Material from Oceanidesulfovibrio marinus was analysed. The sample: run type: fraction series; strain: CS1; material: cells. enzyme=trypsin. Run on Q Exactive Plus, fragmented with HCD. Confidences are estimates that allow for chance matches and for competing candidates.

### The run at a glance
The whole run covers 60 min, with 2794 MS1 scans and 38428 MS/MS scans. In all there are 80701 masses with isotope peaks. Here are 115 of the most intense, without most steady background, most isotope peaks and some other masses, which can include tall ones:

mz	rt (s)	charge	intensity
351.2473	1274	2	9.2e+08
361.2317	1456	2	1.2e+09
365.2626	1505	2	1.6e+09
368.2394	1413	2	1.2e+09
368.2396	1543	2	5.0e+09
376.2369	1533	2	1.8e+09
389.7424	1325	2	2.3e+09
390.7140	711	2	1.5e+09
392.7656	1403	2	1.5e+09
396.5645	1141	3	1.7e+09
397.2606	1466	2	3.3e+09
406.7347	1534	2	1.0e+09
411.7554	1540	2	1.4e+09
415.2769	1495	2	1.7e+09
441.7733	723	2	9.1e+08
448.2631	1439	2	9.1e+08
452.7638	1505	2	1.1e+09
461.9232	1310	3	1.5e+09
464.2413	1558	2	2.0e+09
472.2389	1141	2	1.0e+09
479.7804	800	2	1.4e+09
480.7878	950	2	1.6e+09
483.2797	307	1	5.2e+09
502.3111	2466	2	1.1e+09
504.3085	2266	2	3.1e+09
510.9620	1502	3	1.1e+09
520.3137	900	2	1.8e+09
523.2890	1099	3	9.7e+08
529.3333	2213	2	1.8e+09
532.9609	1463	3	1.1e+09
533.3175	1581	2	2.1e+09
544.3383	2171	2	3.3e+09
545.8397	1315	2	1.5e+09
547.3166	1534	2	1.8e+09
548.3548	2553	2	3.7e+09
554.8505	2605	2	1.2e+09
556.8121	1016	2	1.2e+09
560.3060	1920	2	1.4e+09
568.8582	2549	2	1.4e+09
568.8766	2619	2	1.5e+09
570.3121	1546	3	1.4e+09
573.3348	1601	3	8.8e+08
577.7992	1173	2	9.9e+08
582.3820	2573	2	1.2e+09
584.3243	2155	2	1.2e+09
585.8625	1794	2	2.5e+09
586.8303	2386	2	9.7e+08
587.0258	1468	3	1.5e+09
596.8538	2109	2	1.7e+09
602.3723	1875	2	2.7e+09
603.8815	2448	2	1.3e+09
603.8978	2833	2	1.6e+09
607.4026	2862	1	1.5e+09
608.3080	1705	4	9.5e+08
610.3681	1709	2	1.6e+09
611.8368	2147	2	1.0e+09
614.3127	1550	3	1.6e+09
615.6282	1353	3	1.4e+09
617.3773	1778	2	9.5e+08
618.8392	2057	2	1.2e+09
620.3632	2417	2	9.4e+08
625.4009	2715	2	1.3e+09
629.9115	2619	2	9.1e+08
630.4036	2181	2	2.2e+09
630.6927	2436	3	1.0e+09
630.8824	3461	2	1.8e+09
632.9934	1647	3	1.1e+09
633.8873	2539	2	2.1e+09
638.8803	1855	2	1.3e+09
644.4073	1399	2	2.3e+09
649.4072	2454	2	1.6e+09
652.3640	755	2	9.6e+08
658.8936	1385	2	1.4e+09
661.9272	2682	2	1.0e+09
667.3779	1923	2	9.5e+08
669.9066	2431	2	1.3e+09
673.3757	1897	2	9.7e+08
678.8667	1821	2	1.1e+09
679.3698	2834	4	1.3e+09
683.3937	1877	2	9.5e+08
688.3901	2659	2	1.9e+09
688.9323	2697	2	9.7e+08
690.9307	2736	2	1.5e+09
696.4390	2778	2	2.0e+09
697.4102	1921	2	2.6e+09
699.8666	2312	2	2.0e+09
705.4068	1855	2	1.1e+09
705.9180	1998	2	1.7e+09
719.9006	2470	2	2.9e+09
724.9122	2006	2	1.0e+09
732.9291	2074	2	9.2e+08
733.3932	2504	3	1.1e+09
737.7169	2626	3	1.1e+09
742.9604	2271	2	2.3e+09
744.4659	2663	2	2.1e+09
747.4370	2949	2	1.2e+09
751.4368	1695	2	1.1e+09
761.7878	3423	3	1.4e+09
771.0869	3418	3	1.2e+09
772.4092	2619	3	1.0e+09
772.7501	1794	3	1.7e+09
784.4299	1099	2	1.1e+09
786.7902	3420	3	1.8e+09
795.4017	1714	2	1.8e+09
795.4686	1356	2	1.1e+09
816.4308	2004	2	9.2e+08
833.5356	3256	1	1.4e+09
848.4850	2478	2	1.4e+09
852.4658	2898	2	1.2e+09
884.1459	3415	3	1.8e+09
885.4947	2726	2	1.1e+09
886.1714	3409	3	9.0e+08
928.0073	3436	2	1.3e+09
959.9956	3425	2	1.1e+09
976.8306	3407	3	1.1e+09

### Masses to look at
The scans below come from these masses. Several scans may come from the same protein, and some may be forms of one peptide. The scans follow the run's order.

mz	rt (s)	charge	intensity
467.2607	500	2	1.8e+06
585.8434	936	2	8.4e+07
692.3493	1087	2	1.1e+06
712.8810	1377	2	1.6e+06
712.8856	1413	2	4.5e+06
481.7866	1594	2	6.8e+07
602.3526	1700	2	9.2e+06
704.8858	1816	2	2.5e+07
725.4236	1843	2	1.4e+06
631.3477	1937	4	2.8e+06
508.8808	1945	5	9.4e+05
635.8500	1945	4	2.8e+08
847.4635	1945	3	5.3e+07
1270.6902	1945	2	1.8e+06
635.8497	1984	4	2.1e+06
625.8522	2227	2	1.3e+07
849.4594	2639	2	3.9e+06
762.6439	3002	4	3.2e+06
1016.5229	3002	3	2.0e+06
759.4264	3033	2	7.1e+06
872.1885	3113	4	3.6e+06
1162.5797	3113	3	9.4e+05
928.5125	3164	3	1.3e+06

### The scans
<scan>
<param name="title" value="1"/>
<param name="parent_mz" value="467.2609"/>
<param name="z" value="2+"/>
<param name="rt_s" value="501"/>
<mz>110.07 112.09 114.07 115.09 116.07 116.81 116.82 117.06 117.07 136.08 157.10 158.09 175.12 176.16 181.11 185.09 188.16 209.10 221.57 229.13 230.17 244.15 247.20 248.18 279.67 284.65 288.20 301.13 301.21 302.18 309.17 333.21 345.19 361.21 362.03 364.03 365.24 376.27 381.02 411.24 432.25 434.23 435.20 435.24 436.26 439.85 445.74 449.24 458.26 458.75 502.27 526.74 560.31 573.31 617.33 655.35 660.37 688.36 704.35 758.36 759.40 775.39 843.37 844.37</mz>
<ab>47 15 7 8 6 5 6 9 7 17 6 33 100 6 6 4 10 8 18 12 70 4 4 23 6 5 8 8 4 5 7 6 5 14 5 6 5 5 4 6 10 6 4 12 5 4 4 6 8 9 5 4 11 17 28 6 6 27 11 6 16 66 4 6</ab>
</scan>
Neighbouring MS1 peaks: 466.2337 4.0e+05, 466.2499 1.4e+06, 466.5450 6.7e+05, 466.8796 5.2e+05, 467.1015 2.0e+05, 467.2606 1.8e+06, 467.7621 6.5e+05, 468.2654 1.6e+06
Marked peaks: 175.12 is y1 | 502.27 is y5 | 573.31 is y6 | 361.21 is b1 | 432.25 is b2 | 560.31 is b3 | 617.33 is b4 | 688.36 is b5 | 759.40 is b6 | 158.09 is y1-NH3 | 229.13 is y2-NH3 | 333.21 is a1 | 660.37 is a5 | 458.26 is p-H2O²⁺ | 458.75 is p-NH3²⁺ | 112.09 is immonium R-NH3 | 230.17 is cleaved tag
Ranked matches: {"(tmt)-MAQGAAR": "98%"}

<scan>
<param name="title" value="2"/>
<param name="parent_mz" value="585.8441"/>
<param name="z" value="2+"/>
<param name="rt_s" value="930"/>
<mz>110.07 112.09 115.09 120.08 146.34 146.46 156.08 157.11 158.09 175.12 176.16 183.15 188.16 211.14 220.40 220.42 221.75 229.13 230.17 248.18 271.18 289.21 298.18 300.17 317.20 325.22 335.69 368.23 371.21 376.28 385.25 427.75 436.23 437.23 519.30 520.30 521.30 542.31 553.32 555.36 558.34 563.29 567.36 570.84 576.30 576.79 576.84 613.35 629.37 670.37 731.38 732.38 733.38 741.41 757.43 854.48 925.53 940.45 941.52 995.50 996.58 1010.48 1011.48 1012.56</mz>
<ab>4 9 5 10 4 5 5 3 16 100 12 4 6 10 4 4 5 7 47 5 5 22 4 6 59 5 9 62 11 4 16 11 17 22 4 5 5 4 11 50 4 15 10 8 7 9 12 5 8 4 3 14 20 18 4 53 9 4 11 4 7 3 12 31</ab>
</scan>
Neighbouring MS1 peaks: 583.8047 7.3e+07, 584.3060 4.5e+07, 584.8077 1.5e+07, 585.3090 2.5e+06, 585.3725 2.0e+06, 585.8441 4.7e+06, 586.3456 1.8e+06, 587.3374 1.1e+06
Marked peaks: 175.12 is y1 | 558.34 is y6 | 629.37 is y7 | 757.43 is y8 | 427.75 is y9²⁺ | 317.20 is b1 | 542.31 is b3 | 613.35 is b4 | 670.37 is b5 | 741.41 is b6 | 854.48 is b7 | 925.53 is b8 | 996.58 is b9 | 157.11 is y1-H2O | 158.09 is y1-NH3 | 229.13 is y2-NH3 | 300.17 is y3-NH3 | 289.21 is a1 | 576.84 is p-H2O²⁺ | 112.09 is immonium R-NH3 | 230.17 is cleaved tag
Ranked matches: {"(tmt)-SPQAGALAAR": "99%"}

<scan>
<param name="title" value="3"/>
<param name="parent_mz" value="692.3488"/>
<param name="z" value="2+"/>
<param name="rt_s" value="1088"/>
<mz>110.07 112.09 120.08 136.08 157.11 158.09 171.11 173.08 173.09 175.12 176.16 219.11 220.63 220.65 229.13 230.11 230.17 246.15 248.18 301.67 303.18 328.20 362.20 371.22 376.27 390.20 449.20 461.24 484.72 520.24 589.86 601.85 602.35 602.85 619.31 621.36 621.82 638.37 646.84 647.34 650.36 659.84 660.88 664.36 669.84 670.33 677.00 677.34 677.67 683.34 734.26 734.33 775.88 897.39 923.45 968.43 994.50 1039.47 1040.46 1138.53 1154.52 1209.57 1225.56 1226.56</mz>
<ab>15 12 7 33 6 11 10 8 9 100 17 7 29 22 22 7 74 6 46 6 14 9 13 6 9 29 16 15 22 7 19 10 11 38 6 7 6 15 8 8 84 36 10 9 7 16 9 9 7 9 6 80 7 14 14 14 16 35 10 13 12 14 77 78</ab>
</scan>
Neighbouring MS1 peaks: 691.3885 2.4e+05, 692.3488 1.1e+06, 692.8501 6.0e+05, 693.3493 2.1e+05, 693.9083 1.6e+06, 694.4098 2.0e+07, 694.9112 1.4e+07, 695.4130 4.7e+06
Marked peaks: 175.12 is y1 | 246.15 is y2 | 650.36 is y6 | 923.45 is y9 | 994.50 is y10 | 390.20 is b1 | 461.24 is b2 | 619.31 is b4 | 734.33 is b5 | 897.39 is b6 | 968.43 is b7 | 1039.47 is b8 | 1138.53 is b9 | 1209.57 is b10 | 157.11 is y1-H2O | 158.09 is y1-NH3 | 229.13 is y2-NH3 | 328.20 is y3-NH3 | 362.20 is a1 | 683.34 is p-H2O²⁺ | 171.11 is internal-AV | 230.11 is internal-AGT | 112.09 is immonium R-NH3 | 136.08 is immonium Y | 230.17 is cleaved tag
Ranked matches: {"(tmt)-C(cam)AGTDYAAVAR": "99%"}

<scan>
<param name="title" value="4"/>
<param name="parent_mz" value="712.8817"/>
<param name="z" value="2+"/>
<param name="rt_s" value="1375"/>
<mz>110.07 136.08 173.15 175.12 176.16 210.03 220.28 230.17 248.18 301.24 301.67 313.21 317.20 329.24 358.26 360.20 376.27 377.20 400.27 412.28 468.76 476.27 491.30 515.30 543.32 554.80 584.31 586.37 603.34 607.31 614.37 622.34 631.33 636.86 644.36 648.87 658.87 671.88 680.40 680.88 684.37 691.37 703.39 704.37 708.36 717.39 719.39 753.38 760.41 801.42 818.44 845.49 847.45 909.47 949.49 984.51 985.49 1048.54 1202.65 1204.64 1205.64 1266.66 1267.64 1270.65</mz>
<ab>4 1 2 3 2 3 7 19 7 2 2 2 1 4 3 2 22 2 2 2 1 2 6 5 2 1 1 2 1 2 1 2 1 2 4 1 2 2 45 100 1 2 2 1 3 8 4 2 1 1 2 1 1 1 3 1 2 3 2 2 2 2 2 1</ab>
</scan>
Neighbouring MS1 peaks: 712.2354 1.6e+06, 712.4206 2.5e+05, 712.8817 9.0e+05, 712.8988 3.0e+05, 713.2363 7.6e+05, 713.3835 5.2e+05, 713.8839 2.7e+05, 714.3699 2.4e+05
Marked peaks: 376.27 is y1 | 491.30 is y2 | 717.39 is y4 | 818.44 is y5 | 949.49 is y6 | 1048.54 is y7 | 377.20 is b1 | 476.27 is b2 | 607.31 is b3 | 708.36 is b4 | 358.26 is y1-H2O | 801.42 is y5-NH3 | 412.28 is b2-CH4SO | 543.32 is b3-CH4SO | 644.36 is b4-CH4SO | 680.88 is p-CH4SO²⁺ | 704.37 is p-NH3²⁺ | 230.17 is cleaved tag
Ranked matches: {"(tmt)-M(ox)VMTPEDK(tmt)": "99%"}

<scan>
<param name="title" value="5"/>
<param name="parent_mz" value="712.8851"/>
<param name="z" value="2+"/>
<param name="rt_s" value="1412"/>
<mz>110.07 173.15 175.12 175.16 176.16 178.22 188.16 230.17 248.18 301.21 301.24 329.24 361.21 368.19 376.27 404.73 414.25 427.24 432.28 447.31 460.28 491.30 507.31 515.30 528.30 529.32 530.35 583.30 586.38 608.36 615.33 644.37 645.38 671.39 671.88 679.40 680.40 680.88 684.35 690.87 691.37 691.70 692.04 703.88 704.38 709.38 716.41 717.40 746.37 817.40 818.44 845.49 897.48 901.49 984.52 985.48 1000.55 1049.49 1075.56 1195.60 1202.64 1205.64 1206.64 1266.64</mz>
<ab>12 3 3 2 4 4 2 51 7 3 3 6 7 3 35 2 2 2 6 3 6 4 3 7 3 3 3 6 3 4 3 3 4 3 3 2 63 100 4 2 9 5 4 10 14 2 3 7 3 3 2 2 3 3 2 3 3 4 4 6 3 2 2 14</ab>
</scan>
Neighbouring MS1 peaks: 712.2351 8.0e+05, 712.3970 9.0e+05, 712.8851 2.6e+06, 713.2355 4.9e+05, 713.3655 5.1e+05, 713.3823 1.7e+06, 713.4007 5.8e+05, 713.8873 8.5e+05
Marked peaks: 376.27 is y1 | 507.31 is y2 | 608.36 is y3 | 679.40 is y4 | 897.48 is y6 | 414.25 is b2 | 528.30 is b3 | 615.33 is b4 | 746.37 is b5 | 817.40 is b6 | 1049.49 is b8 | 703.88 is p-H2O²⁺ | 704.38 is p-NH3²⁺ | 230.17 is cleaved tag
Ranked matches: {"(tmt)-PSNSMATMK(tmt)": "90%", "(tmt)-MVM(ox)TPEDK(tmt)": "5%"}
More than one sequence is compatible with the scan.

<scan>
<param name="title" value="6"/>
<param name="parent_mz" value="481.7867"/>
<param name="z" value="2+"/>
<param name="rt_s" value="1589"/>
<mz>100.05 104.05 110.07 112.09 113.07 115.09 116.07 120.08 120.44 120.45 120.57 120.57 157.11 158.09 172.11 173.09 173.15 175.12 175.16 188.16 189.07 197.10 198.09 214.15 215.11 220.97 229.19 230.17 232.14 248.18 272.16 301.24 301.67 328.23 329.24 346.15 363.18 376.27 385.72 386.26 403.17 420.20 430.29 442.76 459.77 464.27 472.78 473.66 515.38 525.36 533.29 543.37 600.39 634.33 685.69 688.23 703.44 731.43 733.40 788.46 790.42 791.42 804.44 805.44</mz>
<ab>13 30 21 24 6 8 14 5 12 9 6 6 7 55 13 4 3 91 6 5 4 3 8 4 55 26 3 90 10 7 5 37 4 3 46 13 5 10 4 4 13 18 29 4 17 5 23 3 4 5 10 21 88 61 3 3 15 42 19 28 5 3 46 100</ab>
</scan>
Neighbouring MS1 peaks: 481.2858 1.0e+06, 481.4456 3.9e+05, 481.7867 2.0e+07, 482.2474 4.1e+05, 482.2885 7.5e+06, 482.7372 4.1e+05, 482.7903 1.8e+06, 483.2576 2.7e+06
Marked peaks: 175.12 is y1 | 232.14 is y2 | 363.18 is y3 | 420.20 is y4 | 533.29 is y5 | 634.33 is y6 | 329.24 is b1 | 430.29 is b2 | 543.37 is b3 | 600.39 is b4 | 731.43 is b5 | 788.46 is b6 | 157.11 is y1-H2O | 158.09 is y1-NH3 | 215.11 is y2-NH3 | 346.15 is y3-NH3 | 403.17 is y4-NH3 | 525.36 is b3-H2O | 301.24 is a1 | 515.38 is a3 | 703.44 is a5 | 472.78 is p-H2O²⁺ | 189.07 is internal-GM | 272.16 is internal-TLG | 104.05 is immonium M | 112.09 is immonium R-NH3 | 230.17 is cleaved tag
Ranked matches: {"(tmt)-VTLGMGR": "99%"}

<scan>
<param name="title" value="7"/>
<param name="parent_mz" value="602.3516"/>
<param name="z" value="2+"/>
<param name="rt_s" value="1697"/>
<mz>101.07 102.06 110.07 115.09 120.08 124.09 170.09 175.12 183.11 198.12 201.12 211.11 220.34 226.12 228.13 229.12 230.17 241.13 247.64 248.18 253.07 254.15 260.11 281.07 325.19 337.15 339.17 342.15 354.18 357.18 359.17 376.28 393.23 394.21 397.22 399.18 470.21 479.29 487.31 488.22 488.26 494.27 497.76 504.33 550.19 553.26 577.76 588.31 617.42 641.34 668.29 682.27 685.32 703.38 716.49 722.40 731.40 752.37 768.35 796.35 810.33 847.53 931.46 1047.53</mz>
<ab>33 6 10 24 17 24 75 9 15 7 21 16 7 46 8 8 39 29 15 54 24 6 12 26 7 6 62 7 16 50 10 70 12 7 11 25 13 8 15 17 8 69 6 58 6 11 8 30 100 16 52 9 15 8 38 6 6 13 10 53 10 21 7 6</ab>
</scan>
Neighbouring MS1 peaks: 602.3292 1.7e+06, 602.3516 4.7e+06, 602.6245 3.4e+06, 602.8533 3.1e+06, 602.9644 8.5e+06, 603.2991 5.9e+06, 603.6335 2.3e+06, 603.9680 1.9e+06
Marked peaks: 376.28 is y1 | 504.33 is y2 | 617.42 is y3 | 716.49 is y4 | 847.53 is y5 | 229.12 is b2 | 357.18 is b3 | 488.22 is b4 | 487.31 is y2-NH3 | 211.11 is b2-H2O | 339.17 is b3-H2O | 470.21 is b4-H2O | 102.06 is a1 | 201.12 is a2 | 359.17 is internal-VQM | 101.07 is immonium Q | 230.17 is cleaved tag
Ranked matches: {"EVQMVLQK(tmt)": "99%"}

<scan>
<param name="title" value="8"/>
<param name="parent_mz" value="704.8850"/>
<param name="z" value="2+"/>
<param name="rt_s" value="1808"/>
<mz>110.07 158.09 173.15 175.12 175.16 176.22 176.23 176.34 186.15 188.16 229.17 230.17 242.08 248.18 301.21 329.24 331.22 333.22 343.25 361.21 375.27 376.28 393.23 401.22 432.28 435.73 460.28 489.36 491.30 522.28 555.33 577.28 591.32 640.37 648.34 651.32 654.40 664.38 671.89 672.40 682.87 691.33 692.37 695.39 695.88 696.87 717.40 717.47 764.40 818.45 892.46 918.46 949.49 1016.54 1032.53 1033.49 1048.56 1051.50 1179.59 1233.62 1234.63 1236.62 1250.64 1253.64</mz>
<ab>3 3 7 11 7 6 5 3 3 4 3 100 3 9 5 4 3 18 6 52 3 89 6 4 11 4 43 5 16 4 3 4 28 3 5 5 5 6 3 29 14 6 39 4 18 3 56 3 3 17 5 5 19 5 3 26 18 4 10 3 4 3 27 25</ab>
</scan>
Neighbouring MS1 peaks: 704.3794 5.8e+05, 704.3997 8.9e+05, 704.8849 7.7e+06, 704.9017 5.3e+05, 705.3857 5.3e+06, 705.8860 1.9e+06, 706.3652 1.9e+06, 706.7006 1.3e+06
Compared with scan 4, this peptide measures about 15.99 Da lighter. The peaks in common include scan 4's y1, y2, y4, y5, y6 and y7. Shifted by that mass: that scan's b1 to 361.21, b2 to 460.28, b3 to 591.32, b4 to 692.37.
Marked peaks: 376.28 is y1 | 491.30 is y2 | 717.40 is y4 | 818.45 is y5 | 949.49 is y6 | 1048.56 is y7 | 361.21 is b1 | 460.28 is b2 | 591.32 is b3 | 692.37 is b4 | 918.46 is b6 | 1033.49 is b7 | 333.22 is a1 | 432.28 is a2 | 664.38 is a4 | 695.88 is p-H2O²⁺ | 230.17 is cleaved tag
Ranked matches: {"(tmt)-MVMTPEDK(tmt)": "99%"}

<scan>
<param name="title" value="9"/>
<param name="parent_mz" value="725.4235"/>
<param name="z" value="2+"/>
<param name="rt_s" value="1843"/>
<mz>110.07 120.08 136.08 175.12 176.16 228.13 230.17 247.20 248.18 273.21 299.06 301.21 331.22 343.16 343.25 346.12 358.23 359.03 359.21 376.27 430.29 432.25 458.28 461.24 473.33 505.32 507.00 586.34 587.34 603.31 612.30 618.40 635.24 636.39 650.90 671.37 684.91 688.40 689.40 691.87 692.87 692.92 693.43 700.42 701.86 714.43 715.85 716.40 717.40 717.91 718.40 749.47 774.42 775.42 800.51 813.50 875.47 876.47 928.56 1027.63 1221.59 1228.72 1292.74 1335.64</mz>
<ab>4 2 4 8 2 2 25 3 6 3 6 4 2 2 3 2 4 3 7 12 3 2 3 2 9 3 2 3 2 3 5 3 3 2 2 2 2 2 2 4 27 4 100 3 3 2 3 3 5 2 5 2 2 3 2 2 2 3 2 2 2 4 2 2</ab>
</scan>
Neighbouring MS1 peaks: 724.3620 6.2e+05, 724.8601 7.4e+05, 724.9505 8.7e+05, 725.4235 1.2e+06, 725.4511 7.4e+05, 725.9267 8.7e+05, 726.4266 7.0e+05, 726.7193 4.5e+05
Marked peaks: 376.27 is y1 | 505.32 is y2 | 618.40 is y3 | 359.21 is b1 | 458.28 is b2 | 586.34 is b3 | 800.51 is y5-CH4SO | 928.56 is y6-CH4SO | 1027.63 is y7-CH4SO | 331.22 is a1 | 430.29 is a2 | 693.43 is p-CH4SO²⁺ | 230.17 is cleaved tag
Ranked matches: {"(tmt)-EVQM(ox)VLQ(deam)K(tmt)": "75%"}

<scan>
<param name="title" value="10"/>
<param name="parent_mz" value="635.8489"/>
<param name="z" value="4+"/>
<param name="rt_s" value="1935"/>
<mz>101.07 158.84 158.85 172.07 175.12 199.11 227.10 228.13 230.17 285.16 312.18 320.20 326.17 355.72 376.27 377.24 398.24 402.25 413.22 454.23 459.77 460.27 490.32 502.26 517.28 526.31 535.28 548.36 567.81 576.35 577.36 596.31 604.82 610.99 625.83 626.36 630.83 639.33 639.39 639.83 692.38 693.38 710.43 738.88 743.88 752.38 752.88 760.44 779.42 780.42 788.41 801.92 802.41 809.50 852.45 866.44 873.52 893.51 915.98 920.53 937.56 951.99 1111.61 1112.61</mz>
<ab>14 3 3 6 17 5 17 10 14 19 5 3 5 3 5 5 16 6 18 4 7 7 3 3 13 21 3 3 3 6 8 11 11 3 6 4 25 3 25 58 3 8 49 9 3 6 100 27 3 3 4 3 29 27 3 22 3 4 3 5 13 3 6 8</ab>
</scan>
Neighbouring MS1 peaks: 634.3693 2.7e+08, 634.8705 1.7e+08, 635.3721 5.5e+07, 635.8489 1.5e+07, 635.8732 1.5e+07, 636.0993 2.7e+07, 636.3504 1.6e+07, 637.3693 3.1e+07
Marked peaks: 175.12 is y1 | 312.18 is y2 | 413.22 is y3 | 526.31 is y4 | 639.39 is y5 | 320.20 is y5²⁺ | 710.43 is y6 | 355.72 is y6²⁺ | 809.50 is y7 | 937.56 is y8 | 402.25 is b3²⁺ | 459.77 is b4²⁺ | 517.28 is b5²⁺ | 567.81 is b6²⁺ | 596.31 is b7²⁺ | 639.83 is b8²⁺ | 752.88 is b10²⁺ | 802.41 is b11²⁺ | 866.44 is b12²⁺ | 915.98 is b13²⁺ | 920.53 is y8-NH3 | 460.27 is y8-H2O²⁺ | 630.83 is b8-H2O²⁺ | 743.88 is b10-H2O²⁺ | 199.11 is internal-PE-CO | 227.10 is internal-PE | 228.13 is internal-VQ | 326.17 is internal-PEV | 398.24 is internal-VQVA | 454.23 is internal-PEVQ | 101.07 is immonium Q | 230.17 is cleaved tag
Ranked matches: {"(tmt)-TK(tmt)DDDTGSPEVQVALLTHR": "99%"}

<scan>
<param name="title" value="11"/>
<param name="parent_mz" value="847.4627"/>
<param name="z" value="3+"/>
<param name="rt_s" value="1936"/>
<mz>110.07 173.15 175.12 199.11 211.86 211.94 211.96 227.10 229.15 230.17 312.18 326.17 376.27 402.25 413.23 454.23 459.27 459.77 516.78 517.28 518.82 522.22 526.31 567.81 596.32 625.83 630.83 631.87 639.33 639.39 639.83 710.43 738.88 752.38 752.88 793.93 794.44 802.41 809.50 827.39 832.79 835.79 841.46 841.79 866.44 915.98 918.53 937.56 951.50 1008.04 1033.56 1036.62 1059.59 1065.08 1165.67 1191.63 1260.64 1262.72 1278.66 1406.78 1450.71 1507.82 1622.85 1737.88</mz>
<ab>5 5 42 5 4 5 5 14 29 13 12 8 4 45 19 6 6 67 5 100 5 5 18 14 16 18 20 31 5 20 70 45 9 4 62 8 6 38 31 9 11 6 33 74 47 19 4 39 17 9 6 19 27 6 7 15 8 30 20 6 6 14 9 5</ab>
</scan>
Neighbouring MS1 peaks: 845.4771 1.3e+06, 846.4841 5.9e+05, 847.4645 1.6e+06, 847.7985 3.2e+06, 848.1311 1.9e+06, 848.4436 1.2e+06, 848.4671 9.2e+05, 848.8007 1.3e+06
The same neutral mass as scan 10, in a different charge state and at about the same time. The peaks in common include that scan's y1, y2, y3, y4, y5, y6, y7 and y8.
Marked peaks: 175.12 is y1 | 312.18 is y2 | 413.23 is y3 | 526.31 is y4 | 639.39 is y5 | 710.43 is y6 | 809.50 is y7 | 937.56 is y8 | 1036.62 is y9 | 518.82 is y9²⁺ | 1165.67 is y10 | 1262.72 is y11 | 631.87 is y11²⁺ | 1406.78 is y13 | 1507.82 is y14 | 1622.85 is y15 | 1737.88 is y16 | 402.25 is b3²⁺ | 918.53 is b4 | 459.77 is b4²⁺ | 1033.56 is b5 | 517.28 is b5²⁺ | 567.81 is b6²⁺ | 1191.63 is b7 | 596.32 is b7²⁺ | 1278.66 is b8 | 639.83 is b8²⁺ | 752.88 is b10²⁺ | 802.41 is b11²⁺ | 866.44 is b12²⁺ | 915.98 is b13²⁺ | 951.50 is b14²⁺ | 1008.04 is b15²⁺ | 1260.64 is b8-H2O | 630.83 is b8-H2O²⁺ | 841.46 is p-H2O³⁺ | 841.79 is p-NH3³⁺ | 199.11 is internal-PE-CO | 227.10 is internal-PE | 326.17 is internal-PEV | 454.23 is internal-PEVQ | 110.07 is immonium H | 230.17 is cleaved tag
Ranked matches: {"(tmt)-TK(tmt)DDDTGSPEVQVALLTHR": "99%"}

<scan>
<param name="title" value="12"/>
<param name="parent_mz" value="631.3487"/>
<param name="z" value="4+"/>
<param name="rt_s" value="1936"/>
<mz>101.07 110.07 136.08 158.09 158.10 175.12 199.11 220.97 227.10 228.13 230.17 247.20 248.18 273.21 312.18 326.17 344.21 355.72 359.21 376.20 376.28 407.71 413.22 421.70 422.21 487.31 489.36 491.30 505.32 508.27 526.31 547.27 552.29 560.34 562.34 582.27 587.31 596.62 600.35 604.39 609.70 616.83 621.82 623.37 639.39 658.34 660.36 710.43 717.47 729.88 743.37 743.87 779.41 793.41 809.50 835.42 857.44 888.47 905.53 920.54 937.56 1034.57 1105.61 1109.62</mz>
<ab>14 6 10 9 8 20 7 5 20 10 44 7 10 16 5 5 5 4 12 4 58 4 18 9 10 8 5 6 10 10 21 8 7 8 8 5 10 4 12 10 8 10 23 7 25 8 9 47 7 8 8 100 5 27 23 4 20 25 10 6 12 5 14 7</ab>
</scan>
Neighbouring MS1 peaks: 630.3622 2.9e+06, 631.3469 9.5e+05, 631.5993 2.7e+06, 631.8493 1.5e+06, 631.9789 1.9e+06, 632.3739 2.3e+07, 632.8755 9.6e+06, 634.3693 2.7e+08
Marked peaks: 175.12 is y1 | 312.18 is y2 | 413.22 is y3 | 526.31 is y4 | 639.39 is y5 | 710.43 is y6 | 355.72 is y6²⁺ | 809.50 is y7 | 937.56 is y8 | 508.27 is b5²⁺ | 587.31 is b7²⁺ | 743.87 is b10²⁺ | 793.41 is b11²⁺ | 857.44 is b12²⁺ | 920.54 is y8-NH3 | 621.82 is b8-H2O²⁺ | 199.11 is internal-PE-CO | 227.10 is internal-PE | 228.13 is internal-VQ | 326.17 is internal-PEV | 101.07 is immonium Q | 110.07 is immonium H | 230.17 is cleaved tag
Ranked matches: {"(tmt)-T(-h2o)K(tmt)DDDTGSPEVQVALLTHR": "25%", "(tmt)-TK(tmt)DDD(-h2o)TGSPEVQVALLTHR": "20%", "(tmt)-TK(tmt)D(-h2o)DDTGSPEVQVALLTHR": "20%", "(tmt)-TK(tmt)DD(-h2o)DTGSPEVQVALLTHR": "20%"}
The fragments leave the site open.

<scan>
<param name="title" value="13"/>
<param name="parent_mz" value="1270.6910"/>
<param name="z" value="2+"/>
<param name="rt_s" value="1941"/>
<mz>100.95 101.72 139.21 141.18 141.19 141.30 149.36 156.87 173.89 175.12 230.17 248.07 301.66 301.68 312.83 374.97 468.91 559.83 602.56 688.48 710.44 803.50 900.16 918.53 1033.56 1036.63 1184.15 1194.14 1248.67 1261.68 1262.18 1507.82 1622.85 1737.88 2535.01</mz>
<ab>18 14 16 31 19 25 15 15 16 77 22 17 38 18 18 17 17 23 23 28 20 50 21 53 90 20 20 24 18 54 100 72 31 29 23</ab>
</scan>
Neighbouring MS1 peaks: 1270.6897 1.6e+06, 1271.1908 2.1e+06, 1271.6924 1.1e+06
Same neutral mass as scan 11, in a different charge state and at about the same time. Recurring here: scan 11's b4, b5, y1, y6, y9, y14, y15 and y16.
Marked peaks: 175.12 is y1 | 710.44 is y6 | 1036.63 is y9 | 1507.82 is y14 | 1622.85 is y15 | 1737.88 is y16 | 688.48 is b2 | 803.50 is b3 | 918.53 is b4 | 1033.56 is b5 | 1261.68 is p-H2O²⁺ | 1262.18 is p-NH3²⁺ | 230.17 is cleaved tag
Ranked matches: {"(tmt)-TK(tmt)DDDTGSPEVQVALLTHR": "90%"}

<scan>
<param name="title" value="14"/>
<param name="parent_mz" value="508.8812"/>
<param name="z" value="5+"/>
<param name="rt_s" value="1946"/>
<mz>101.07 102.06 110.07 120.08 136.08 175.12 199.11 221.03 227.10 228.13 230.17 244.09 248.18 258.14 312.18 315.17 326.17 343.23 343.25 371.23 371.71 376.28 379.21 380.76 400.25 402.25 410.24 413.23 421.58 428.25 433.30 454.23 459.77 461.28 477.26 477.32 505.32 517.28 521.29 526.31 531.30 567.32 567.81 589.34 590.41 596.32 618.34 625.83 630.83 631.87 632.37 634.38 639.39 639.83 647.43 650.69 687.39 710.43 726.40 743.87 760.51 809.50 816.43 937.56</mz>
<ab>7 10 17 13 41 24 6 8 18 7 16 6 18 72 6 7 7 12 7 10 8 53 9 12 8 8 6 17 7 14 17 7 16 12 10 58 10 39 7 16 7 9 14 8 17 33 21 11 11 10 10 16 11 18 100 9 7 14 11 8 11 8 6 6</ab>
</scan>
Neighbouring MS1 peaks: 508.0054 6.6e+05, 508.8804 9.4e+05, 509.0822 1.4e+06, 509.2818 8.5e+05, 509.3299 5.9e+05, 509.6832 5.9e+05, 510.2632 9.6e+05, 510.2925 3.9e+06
Same neutral mass as scan 10, at another charge and at about the same time. The peaks in common include scan 10's y1, y2, y3, y4, y5, y6, y7 and y8.
Marked peaks: 175.12 is y1 | 312.18 is y2 | 413.23 is y3 | 526.31 is y4 | 639.39 is y5 | 710.43 is y6 | 809.50 is y7 | 937.56 is y8 | 631.87 is y11²⁺ | 421.58 is y11³⁺ | 402.25 is b3²⁺ | 459.77 is b4²⁺ | 517.28 is b5²⁺ | 567.81 is b6²⁺ | 596.32 is b7²⁺ | 639.83 is b8²⁺ | 630.83 is b8-H2O²⁺ | 743.87 is b10-H2O²⁺ | 326.17 is internal-PEV | 454.23 is internal-PEVQ | 101.07 is immonium Q | 102.06 is immonium E | 110.07 is immonium H | 230.17 is cleaved tag | 632.37 is y11²⁺ isotope
Ranked matches: {"(tmt)-TK(tmt)DDDTGSPEVQVALLTHR": "99%"}

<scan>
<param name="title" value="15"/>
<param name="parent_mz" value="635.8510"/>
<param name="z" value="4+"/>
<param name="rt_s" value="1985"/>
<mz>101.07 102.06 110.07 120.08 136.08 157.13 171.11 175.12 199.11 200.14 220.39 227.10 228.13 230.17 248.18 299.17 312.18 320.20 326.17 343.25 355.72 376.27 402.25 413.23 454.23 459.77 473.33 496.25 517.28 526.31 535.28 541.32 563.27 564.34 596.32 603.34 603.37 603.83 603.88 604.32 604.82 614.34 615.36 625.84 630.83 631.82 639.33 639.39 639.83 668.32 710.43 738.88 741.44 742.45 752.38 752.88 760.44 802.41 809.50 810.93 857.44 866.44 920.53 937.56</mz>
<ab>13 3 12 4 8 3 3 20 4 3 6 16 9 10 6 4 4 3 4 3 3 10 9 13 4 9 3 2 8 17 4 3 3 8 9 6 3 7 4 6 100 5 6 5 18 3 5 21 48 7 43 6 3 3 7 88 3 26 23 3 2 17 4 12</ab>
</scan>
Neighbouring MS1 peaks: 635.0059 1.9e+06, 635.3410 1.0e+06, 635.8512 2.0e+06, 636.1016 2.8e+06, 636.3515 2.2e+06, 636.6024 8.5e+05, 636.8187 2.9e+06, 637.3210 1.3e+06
Same neutral mass as scan 14, in a different charge state. Recurring here: that scan's y1, y2, y3, y4, y5, y6, y7 and y8.
Marked peaks: 175.12 is y1 | 312.18 is y2 | 413.23 is y3 | 526.31 is y4 | 639.39 is y5 | 320.20 is y5²⁺ | 710.43 is y6 | 355.72 is y6²⁺ | 809.50 is y7 | 937.56 is y8 | 402.25 is b3²⁺ | 459.77 is b4²⁺ | 517.28 is b5²⁺ | 596.32 is b7²⁺ | 639.83 is b8²⁺ | 752.88 is b10²⁺ | 802.41 is b11²⁺ | 866.44 is b12²⁺ | 920.53 is y8-NH3 | 630.83 is b8-H2O²⁺ | 857.44 is b12-H2O²⁺ | 171.11 is internal-VA | 199.11 is internal-PE-CO | 200.14 is internal-VQ-CO | 227.10 is internal-PE | 228.13 is internal-VQ | 299.17 is internal-QVA | 326.17 is internal-PEV | 454.23 is internal-PEVQ | 101.07 is immonium Q | 102.06 is immonium E | 110.07 is immonium H | 230.17 is cleaved tag
Ranked matches: {"(tmt)-TK(tmt)DDDTGSPEVQVALLTHR": "99%"}

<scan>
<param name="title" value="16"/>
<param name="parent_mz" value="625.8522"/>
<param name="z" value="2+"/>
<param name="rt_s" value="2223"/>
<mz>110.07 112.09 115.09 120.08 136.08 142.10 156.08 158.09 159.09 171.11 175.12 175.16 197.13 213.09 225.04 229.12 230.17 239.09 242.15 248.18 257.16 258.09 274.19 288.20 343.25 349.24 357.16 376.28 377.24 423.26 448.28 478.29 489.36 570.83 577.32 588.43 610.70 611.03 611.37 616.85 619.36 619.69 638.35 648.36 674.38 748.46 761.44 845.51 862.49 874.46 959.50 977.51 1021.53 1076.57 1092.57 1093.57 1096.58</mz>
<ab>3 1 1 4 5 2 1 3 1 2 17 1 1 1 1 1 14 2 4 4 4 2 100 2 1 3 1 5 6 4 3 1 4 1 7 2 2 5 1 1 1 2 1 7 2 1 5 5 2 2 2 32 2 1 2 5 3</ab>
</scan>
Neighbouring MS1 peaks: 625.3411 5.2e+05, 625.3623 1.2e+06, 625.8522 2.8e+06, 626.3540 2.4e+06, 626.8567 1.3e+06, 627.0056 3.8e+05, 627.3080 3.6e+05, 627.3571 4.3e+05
Marked peaks: 175.12 is y1 | 274.19 is y2 | 674.38 is y6 | 874.46 is y8 | 377.24 is b1 | 448.28 is b2 | 577.32 is b3 | 648.36 is b4 | 761.44 is b5 | 862.49 is b6 | 977.51 is b7 | 158.09 is y1-NH3 | 257.16 is y2-NH3 | 959.50 is b7-H2O | 349.24 is a1 | 616.85 is p-H2O²⁺ | 112.09 is immonium R-NH3 | 120.08 is immonium F | 230.17 is cleaved tag
Ranked matches: {"(tmt)-FAEALTDVR": "99%"}

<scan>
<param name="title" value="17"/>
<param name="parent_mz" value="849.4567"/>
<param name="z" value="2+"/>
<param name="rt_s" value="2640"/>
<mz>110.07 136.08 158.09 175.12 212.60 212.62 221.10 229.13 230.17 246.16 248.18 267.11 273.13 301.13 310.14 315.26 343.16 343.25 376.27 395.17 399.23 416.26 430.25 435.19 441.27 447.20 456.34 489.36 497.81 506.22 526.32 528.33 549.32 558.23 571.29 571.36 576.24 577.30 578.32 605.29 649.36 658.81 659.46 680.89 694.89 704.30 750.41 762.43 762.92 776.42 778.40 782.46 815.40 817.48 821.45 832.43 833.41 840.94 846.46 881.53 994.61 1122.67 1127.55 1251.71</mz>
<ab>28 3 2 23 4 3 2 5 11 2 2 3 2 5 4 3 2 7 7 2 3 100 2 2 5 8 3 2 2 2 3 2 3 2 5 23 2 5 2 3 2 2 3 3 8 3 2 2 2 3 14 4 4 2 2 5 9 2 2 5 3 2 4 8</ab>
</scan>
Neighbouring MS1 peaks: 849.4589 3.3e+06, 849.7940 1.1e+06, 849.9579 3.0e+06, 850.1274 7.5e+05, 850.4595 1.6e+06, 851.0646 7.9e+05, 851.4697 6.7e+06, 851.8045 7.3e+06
Marked peaks: 310.14 is y2 | 447.20 is y3 | 576.24 is y4 | 704.30 is y6 | 1127.55 is y10 | 343.25 is b1 | 456.34 is b2 | 571.36 is b3 | 782.46 is b5 | 881.53 is b6 | 994.61 is b7 | 1122.67 is b9 | 1251.71 is b10 | 694.89 is b11²⁺ | 776.42 is b12²⁺ | 558.23 is y4-H2O | 315.26 is a1 | 840.94 is p-NH3²⁺ | 395.17 is internal-GAEH | 110.07 is immonium H | 136.08 is immonium Y | 230.17 is cleaved tag
Ranked matches: {"(tmt)-ILDPNVLGAEHYQ": "99%"}

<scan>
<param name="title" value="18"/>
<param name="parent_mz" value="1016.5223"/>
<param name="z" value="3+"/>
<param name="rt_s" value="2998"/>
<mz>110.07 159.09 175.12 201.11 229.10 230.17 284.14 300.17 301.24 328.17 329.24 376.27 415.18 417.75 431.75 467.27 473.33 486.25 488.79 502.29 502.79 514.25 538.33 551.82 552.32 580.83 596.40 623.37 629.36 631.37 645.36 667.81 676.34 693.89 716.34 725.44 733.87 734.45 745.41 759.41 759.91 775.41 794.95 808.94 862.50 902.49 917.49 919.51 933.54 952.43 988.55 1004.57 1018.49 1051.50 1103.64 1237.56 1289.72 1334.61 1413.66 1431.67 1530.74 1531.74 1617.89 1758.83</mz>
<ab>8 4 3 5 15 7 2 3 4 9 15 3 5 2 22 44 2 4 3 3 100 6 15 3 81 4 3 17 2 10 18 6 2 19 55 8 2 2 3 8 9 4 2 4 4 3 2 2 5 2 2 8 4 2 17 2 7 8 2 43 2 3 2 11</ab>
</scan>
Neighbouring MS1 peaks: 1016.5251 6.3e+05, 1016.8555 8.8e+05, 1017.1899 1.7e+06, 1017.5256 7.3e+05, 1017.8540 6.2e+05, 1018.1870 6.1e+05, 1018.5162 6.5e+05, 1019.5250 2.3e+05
Marked peaks: 175.12 is y1 | 952.43 is y8 | 1051.50 is y9 | 1237.56 is y11 | 1334.61 is y12 | 667.81 is y12²⁺ | 1431.67 is y13 | 716.34 is y13²⁺ | 1530.74 is y14 | 1758.83 is y16 | 329.24 is b1 | 596.40 is b4 | 725.44 is b5 | 862.50 is b6 | 431.75 is b6²⁺ | 933.54 is b7 | 467.27 is b7²⁺ | 1004.57 is b8 | 502.79 is b8²⁺ | 1103.64 is b9 | 552.32 is b9²⁺ | 1289.72 is b10 | 645.36 is b10²⁺ | 693.89 is b11²⁺ | 759.41 is b12²⁺ | 808.94 is b13²⁺ | 1413.66 is y13-H2O | 301.24 is a1 | 201.11 is internal-PM-CO | 229.10 is internal-PM | 284.14 is internal-WP | 328.17 is internal-PMV | 415.18 is internal-WPM | 514.25 is internal-VWPM | 110.07 is immonium H | 159.09 is immonium W | 230.17 is cleaved tag | 759.91 is b12²⁺ isotope | 1531.74 is y14 isotope
Ranked matches: {"(tmt)-VPVAEHAAVWPMVPPGEVNTC(cam)MLSAR": "99%"}

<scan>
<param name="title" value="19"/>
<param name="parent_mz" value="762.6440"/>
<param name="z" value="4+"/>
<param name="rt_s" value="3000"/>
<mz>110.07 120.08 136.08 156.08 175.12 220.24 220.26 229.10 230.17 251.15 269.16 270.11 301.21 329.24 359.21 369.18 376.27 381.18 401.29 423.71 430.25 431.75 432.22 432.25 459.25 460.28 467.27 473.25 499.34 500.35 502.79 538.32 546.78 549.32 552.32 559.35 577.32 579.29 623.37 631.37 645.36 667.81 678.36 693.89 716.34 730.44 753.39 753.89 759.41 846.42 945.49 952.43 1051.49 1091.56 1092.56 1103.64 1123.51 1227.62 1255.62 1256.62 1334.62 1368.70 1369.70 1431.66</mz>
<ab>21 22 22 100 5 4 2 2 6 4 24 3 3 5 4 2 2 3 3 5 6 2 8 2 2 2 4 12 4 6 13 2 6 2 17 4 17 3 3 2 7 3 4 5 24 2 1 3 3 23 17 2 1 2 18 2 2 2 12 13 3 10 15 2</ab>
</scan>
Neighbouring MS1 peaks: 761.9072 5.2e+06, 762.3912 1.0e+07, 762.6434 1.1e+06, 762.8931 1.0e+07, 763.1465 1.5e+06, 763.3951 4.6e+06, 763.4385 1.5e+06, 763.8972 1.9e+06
Same neutral mass as scan 18, in a different charge state and at about the same time. The peaks in common include that scan's b12²⁺, y1, y8, y9, y12, y12²⁺, y13 and y13²⁺.
Marked peaks: 175.12 is y1 | 577.32 is y5 | 369.18 is y6²⁺ | 952.43 is y8 | 1051.49 is y9 | 1334.62 is y12 | 667.81 is y12²⁺ | 1431.66 is y13 | 716.34 is y13²⁺ | 329.24 is b1 | 431.75 is b6²⁺ | 467.27 is b7²⁺ | 502.79 is b8²⁺ | 1103.64 is b9 | 552.32 is b9²⁺ | 645.36 is b10²⁺ | 693.89 is b11²⁺ | 759.41 is b12²⁺ | 1227.62 is b21-NH3²⁺ | 381.18 is internal-PPGE | 110.07 is immonium H | 230.17 is cleaved tag
Ranked matches: {"(tmt)-VPVAEHAAVWPMVPPGEVNTC(cam)MLSAR": "99%"}

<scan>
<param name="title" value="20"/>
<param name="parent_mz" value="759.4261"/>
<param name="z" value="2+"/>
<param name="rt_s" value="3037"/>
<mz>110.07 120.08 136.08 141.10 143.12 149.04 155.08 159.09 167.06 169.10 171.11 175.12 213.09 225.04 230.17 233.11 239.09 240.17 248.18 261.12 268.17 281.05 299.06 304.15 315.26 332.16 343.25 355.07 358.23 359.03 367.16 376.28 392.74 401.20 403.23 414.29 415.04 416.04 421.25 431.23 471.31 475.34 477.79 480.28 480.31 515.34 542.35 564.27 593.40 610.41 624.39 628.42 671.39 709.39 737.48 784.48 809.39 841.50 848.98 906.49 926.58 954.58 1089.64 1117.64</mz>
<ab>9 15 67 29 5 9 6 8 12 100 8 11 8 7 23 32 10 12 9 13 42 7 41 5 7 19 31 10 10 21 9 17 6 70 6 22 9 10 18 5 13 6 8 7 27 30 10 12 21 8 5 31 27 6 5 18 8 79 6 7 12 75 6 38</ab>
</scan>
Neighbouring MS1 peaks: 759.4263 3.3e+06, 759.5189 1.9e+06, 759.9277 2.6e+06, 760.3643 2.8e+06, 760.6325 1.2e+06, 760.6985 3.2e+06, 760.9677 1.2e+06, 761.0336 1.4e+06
Marked peaks: 233.11 is y2 | 304.15 is y3 | 401.20 is y4 | 564.27 is y5 | 358.23 is b1 | 471.31 is b2 | 542.35 is b3 | 671.39 is b4 | 784.48 is b5 | 841.50 is b6 | 954.58 is b7 | 1117.64 is b8 | 926.58 is a7 | 1089.64 is a8 | 268.17 is internal-PAV | 332.16 is internal-YPA | 431.23 is internal-GIYP | 136.08 is immonium Y | 230.17 is cleaved tag
Ranked matches: {"(tmt)-QIAELGIYPAVD": "99%"}

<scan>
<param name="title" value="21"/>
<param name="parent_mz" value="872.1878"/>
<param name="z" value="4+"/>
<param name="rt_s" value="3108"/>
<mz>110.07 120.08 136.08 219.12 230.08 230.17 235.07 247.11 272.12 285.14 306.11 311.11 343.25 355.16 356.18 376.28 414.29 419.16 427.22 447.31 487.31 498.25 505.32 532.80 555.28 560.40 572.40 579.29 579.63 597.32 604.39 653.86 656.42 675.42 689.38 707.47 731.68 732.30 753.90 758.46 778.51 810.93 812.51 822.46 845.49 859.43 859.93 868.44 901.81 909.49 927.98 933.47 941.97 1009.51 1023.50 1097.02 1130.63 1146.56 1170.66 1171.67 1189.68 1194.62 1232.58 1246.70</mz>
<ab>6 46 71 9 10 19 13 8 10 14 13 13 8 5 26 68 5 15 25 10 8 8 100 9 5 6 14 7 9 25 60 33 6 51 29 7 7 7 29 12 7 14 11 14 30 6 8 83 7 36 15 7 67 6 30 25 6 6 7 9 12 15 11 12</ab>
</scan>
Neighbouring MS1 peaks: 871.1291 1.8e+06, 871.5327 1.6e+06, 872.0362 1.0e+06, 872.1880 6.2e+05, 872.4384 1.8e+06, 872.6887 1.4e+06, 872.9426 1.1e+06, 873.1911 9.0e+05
Marked peaks: 376.28 is y1 | 505.32 is y2 | 604.39 is y3 | 675.42 is y4 | 822.46 is y5 | 909.49 is y6 | 1194.62 is y9 | 414.29 is b2 | 656.42 is b4 | 812.51 is b6 | 532.80 is b8²⁺ | 597.32 is b9²⁺ | 653.86 is b10²⁺ | 689.38 is b11²⁺ | 753.90 is b12²⁺ | 810.93 is b13²⁺ | 868.44 is b14²⁺ | 941.97 is b15²⁺ | 1023.50 is b16²⁺ | 1097.02 is b17²⁺ | 1146.56 is b18²⁺ | 1232.58 is b20²⁺ | 487.31 is y2-H2O | 758.46 is y5-CH4SO | 845.49 is y6-CH4SO | 1130.63 is y9-CH4SO | 859.43 is b14-H2O²⁺ | 859.93 is b14-NH3²⁺ | 219.12 is internal-M(ox)V-CO | 235.07 is internal-SM(ox) | 247.11 is internal-M(ox)V | 272.12 is internal-VGD | 306.11 is internal-SM(ox)A | 311.11 is internal-YM(ox) | 419.16 is internal-M(ox)VGD | 110.07 is immonium H | 120.08 is immonium F | 136.08 is immonium Y | 230.17 is cleaved tag
Ranked matches: {"(tmt)-AILEGVHDELAENDFYM(ox)VGDISM(ox)AVEK(tmt)": "99%"}

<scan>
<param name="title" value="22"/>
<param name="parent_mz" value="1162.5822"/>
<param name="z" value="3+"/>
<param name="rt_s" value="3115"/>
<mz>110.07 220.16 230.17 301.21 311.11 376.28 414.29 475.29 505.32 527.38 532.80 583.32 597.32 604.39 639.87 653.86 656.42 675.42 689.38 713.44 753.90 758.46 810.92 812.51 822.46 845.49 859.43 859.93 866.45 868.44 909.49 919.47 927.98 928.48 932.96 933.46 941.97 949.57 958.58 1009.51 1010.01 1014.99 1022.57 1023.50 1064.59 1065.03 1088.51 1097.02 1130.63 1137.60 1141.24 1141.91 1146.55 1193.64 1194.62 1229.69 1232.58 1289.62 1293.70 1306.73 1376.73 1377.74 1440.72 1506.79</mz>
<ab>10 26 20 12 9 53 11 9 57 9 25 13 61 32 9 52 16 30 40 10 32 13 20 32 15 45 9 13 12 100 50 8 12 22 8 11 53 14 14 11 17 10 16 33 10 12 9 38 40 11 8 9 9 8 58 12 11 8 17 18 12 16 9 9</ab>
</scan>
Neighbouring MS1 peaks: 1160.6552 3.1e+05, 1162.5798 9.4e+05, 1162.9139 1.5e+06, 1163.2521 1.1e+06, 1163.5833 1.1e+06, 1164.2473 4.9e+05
The same neutral mass as scan 21, at another charge and at about the same time. The peaks in common include scan 21's b20²⁺, y1, y2, y3, y4, y5, y6 and y9.
Marked peaks: 376.28 is y1 | 505.32 is y2 | 604.39 is y3 | 675.42 is y4 | 822.46 is y5 | 909.49 is y6 | 1022.57 is y7 | 1137.60 is y8 | 1194.62 is y9 | 1293.70 is y10 | 1440.72 is y11 | 301.21 is b1 | 414.29 is b2 | 527.38 is b3 | 656.42 is b4 | 713.44 is b5 | 812.51 is b6 | 949.57 is b7 | 475.29 is b7²⁺ | 1064.59 is b8 | 532.80 is b8²⁺ | 1193.64 is b9 | 597.32 is b9²⁺ | 1306.73 is b10 | 653.86 is b10²⁺ | 689.38 is b11²⁺ | 1506.79 is b12 | 753.90 is b12²⁺ | 810.92 is b13²⁺ | 868.44 is b14²⁺ | 941.97 is b15²⁺ | 1023.50 is b16²⁺ | 1097.02 is b17²⁺ | 1146.55 is b18²⁺ | 1232.58 is b20²⁺ | 758.46 is y5-CH4SO | 845.49 is y6-CH4SO | 958.58 is y7-CH4SO | 1130.63 is y9-CH4SO | 1229.69 is y10-CH4SO | 1376.73 is y11-CH4SO | 859.43 is b14-H2O²⁺ | 859.93 is b14-NH3²⁺ | 932.96 is b15-H2O²⁺ | 1014.99 is b16-NH3²⁺ | 1088.51 is b17-NH3²⁺ | 1141.24 is p-CH4SO³⁺ | 311.11 is internal-YM(ox) | 110.07 is immonium H | 230.17 is cleaved tag | 933.46 is b15-H2O²⁺ isotope | 1377.74 is y11-CH4SO isotope
Ranked matches: {"(tmt)-AILEGVHDELAENDFYM(ox)VGDISM(ox)AVEK(tmt)": "99%"}

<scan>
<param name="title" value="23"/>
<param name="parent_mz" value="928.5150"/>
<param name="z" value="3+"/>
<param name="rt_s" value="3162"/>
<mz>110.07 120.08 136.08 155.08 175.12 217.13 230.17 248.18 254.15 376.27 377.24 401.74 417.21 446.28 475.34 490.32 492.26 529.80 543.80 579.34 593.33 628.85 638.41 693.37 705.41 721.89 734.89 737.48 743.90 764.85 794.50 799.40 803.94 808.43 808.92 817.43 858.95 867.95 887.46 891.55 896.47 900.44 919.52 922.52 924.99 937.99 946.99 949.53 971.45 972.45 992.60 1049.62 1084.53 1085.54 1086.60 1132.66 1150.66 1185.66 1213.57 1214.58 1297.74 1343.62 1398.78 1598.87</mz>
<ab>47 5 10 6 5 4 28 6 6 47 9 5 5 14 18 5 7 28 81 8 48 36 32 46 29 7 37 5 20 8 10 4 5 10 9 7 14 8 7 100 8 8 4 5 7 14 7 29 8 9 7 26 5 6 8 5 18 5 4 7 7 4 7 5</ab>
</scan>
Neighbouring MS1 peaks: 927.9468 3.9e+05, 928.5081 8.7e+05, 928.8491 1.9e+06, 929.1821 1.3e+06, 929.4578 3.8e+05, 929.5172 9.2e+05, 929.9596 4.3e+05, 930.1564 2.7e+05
Marked peaks: 376.27 is y1 | 475.34 is y2 | 638.41 is y3 | 737.48 is y4 | 794.50 is y5 | 891.55 is y6 | 446.28 is y6²⁺ | 992.60 is y7 | 1049.62 is y8 | 1150.66 is y9 | 1297.74 is y10 | 1398.78 is y11 | 1598.87 is y13 | 377.24 is b1 | 490.32 is b2 | 705.41 is b4 | 949.53 is b6 | 543.80 is b7²⁺ | 1185.66 is b8 | 593.33 is b8²⁺ | 628.85 is b9²⁺ | 693.37 is b10²⁺ | 743.90 is b11²⁺ | 817.43 is b12²⁺ | 867.95 is b13²⁺ | 896.47 is b14²⁺ | 946.99 is b15²⁺ | 1132.66 is y9-H2O | 734.89 is b11-H2O²⁺ | 808.43 is b12-H2O²⁺ | 808.92 is b12-NH3²⁺ | 858.95 is b13-H2O²⁺ | 887.46 is b14-H2O²⁺ | 937.99 is b15-H2O²⁺ | 155.08 is internal-PG | 254.15 is internal-PGV | 417.21 is internal-PGVY | 110.07 is immonium H | 120.08 is immonium F | 136.08 is immonium Y | 230.17 is cleaved tag
Ranked matches: {"(tmt)-FLSQPFHVAETFTGTPGVYVK(tmt)": "99%"}

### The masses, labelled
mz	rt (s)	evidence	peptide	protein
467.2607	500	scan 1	(tmt)-MAQGAAR	ilvB
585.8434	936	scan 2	(tmt)-SPQAGALAAR	ilvB
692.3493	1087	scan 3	(tmt)-C(cam)AGTDYAAVAR	ilvB
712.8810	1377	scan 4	(tmt)-M(ox)VMTPEDK(tmt)	rpsO
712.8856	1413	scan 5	(tmt)-PSNSMATMK(tmt)	-
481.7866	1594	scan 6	(tmt)-VTLGMGR	Tripartite tricarboxylate transporter substrate binding protein (A0A6P1ZAL9)
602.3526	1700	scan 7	EVQMVLQK(tmt)	atpD
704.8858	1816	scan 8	(tmt)-MVMTPEDK(tmt)	rpsO
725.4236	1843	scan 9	(tmt)-EVQM(ox)VLQ(deam)K(tmt) (uncertain)	atpD, if the peptide is right
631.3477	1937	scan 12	(tmt)-T(-h2o)K(tmt)DDDTGSPEVQVALLTHR (site uncertain)	rpsO
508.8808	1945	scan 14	(tmt)-TK(tmt)DDDTGSPEVQVALLTHR	rpsO
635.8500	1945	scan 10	(tmt)-TK(tmt)DDDTGSPEVQVALLTHR	rpsO
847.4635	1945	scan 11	(tmt)-TK(tmt)DDDTGSPEVQVALLTHR	rpsO
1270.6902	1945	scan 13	(tmt)-TK(tmt)DDDTGSPEVQVALLTHR	rpsO
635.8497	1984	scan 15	(tmt)-TK(tmt)DDDTGSPEVQVALLTHR	rpsO
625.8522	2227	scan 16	(tmt)-FAEALTDVR	Tripartite tricarboxylate transporter substrate binding protein (A0A6P1ZAL9)
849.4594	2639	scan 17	(tmt)-ILDPNVLGAEHYQ	atpD
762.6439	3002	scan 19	(tmt)-VPVAEHAAVWPMVPPGEVNTC(cam)MLSAR	ilvB
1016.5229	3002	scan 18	(tmt)-VPVAEHAAVWPMVPPGEVNTC(cam)MLSAR	ilvB
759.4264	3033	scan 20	(tmt)-QIAELGIYPAVD	atpD
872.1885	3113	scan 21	(tmt)-AILEGVHDELAENDFYM(ox)VGDISM(ox)AVEK(tmt)	atpD
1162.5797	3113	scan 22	(tmt)-AILEGVHDELAENDFYM(ox)VGDISM(ox)AVEK(tmt)	atpD
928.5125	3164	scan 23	(tmt)-FLSQPFHVAETFTGTPGVYVK(tmt)	atpD

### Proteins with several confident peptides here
- Scans 1, 2, 3, 18 and 19: 4 peptides of Acetolactate synthase (ilvB, A0ABX6NKT4). These scans cover residues 64-70, 227-236, 496-506 and 539-564 of its 568 residues.
- Scans 4, 8, 10, 11, 12, 13, 14 and 15: 2 peptides of Small ribosomal subunit protein uS15 (rpsO, A0A6P1ZGZ9). These scans cover residues 1-8 and 17-35 of its 89 residues.
- Scans 6 and 16: 2 peptides of Tripartite tricarboxylate transporter substrate binding protein (DQK91_20505, A0A6P1ZAL9). These scans cover residues 153-159 and 298-306 of its 318 residues.
- Scans 7, 17, 20, 21, 22 and 23: 5 peptides of ATP synthase subunit beta (atpD, A0A6P1ZNR4). These scans cover residues 332-343, 351-363, 367-374, 407-427 and 437-463 of its 471 residues. Scan 9 may belong here too.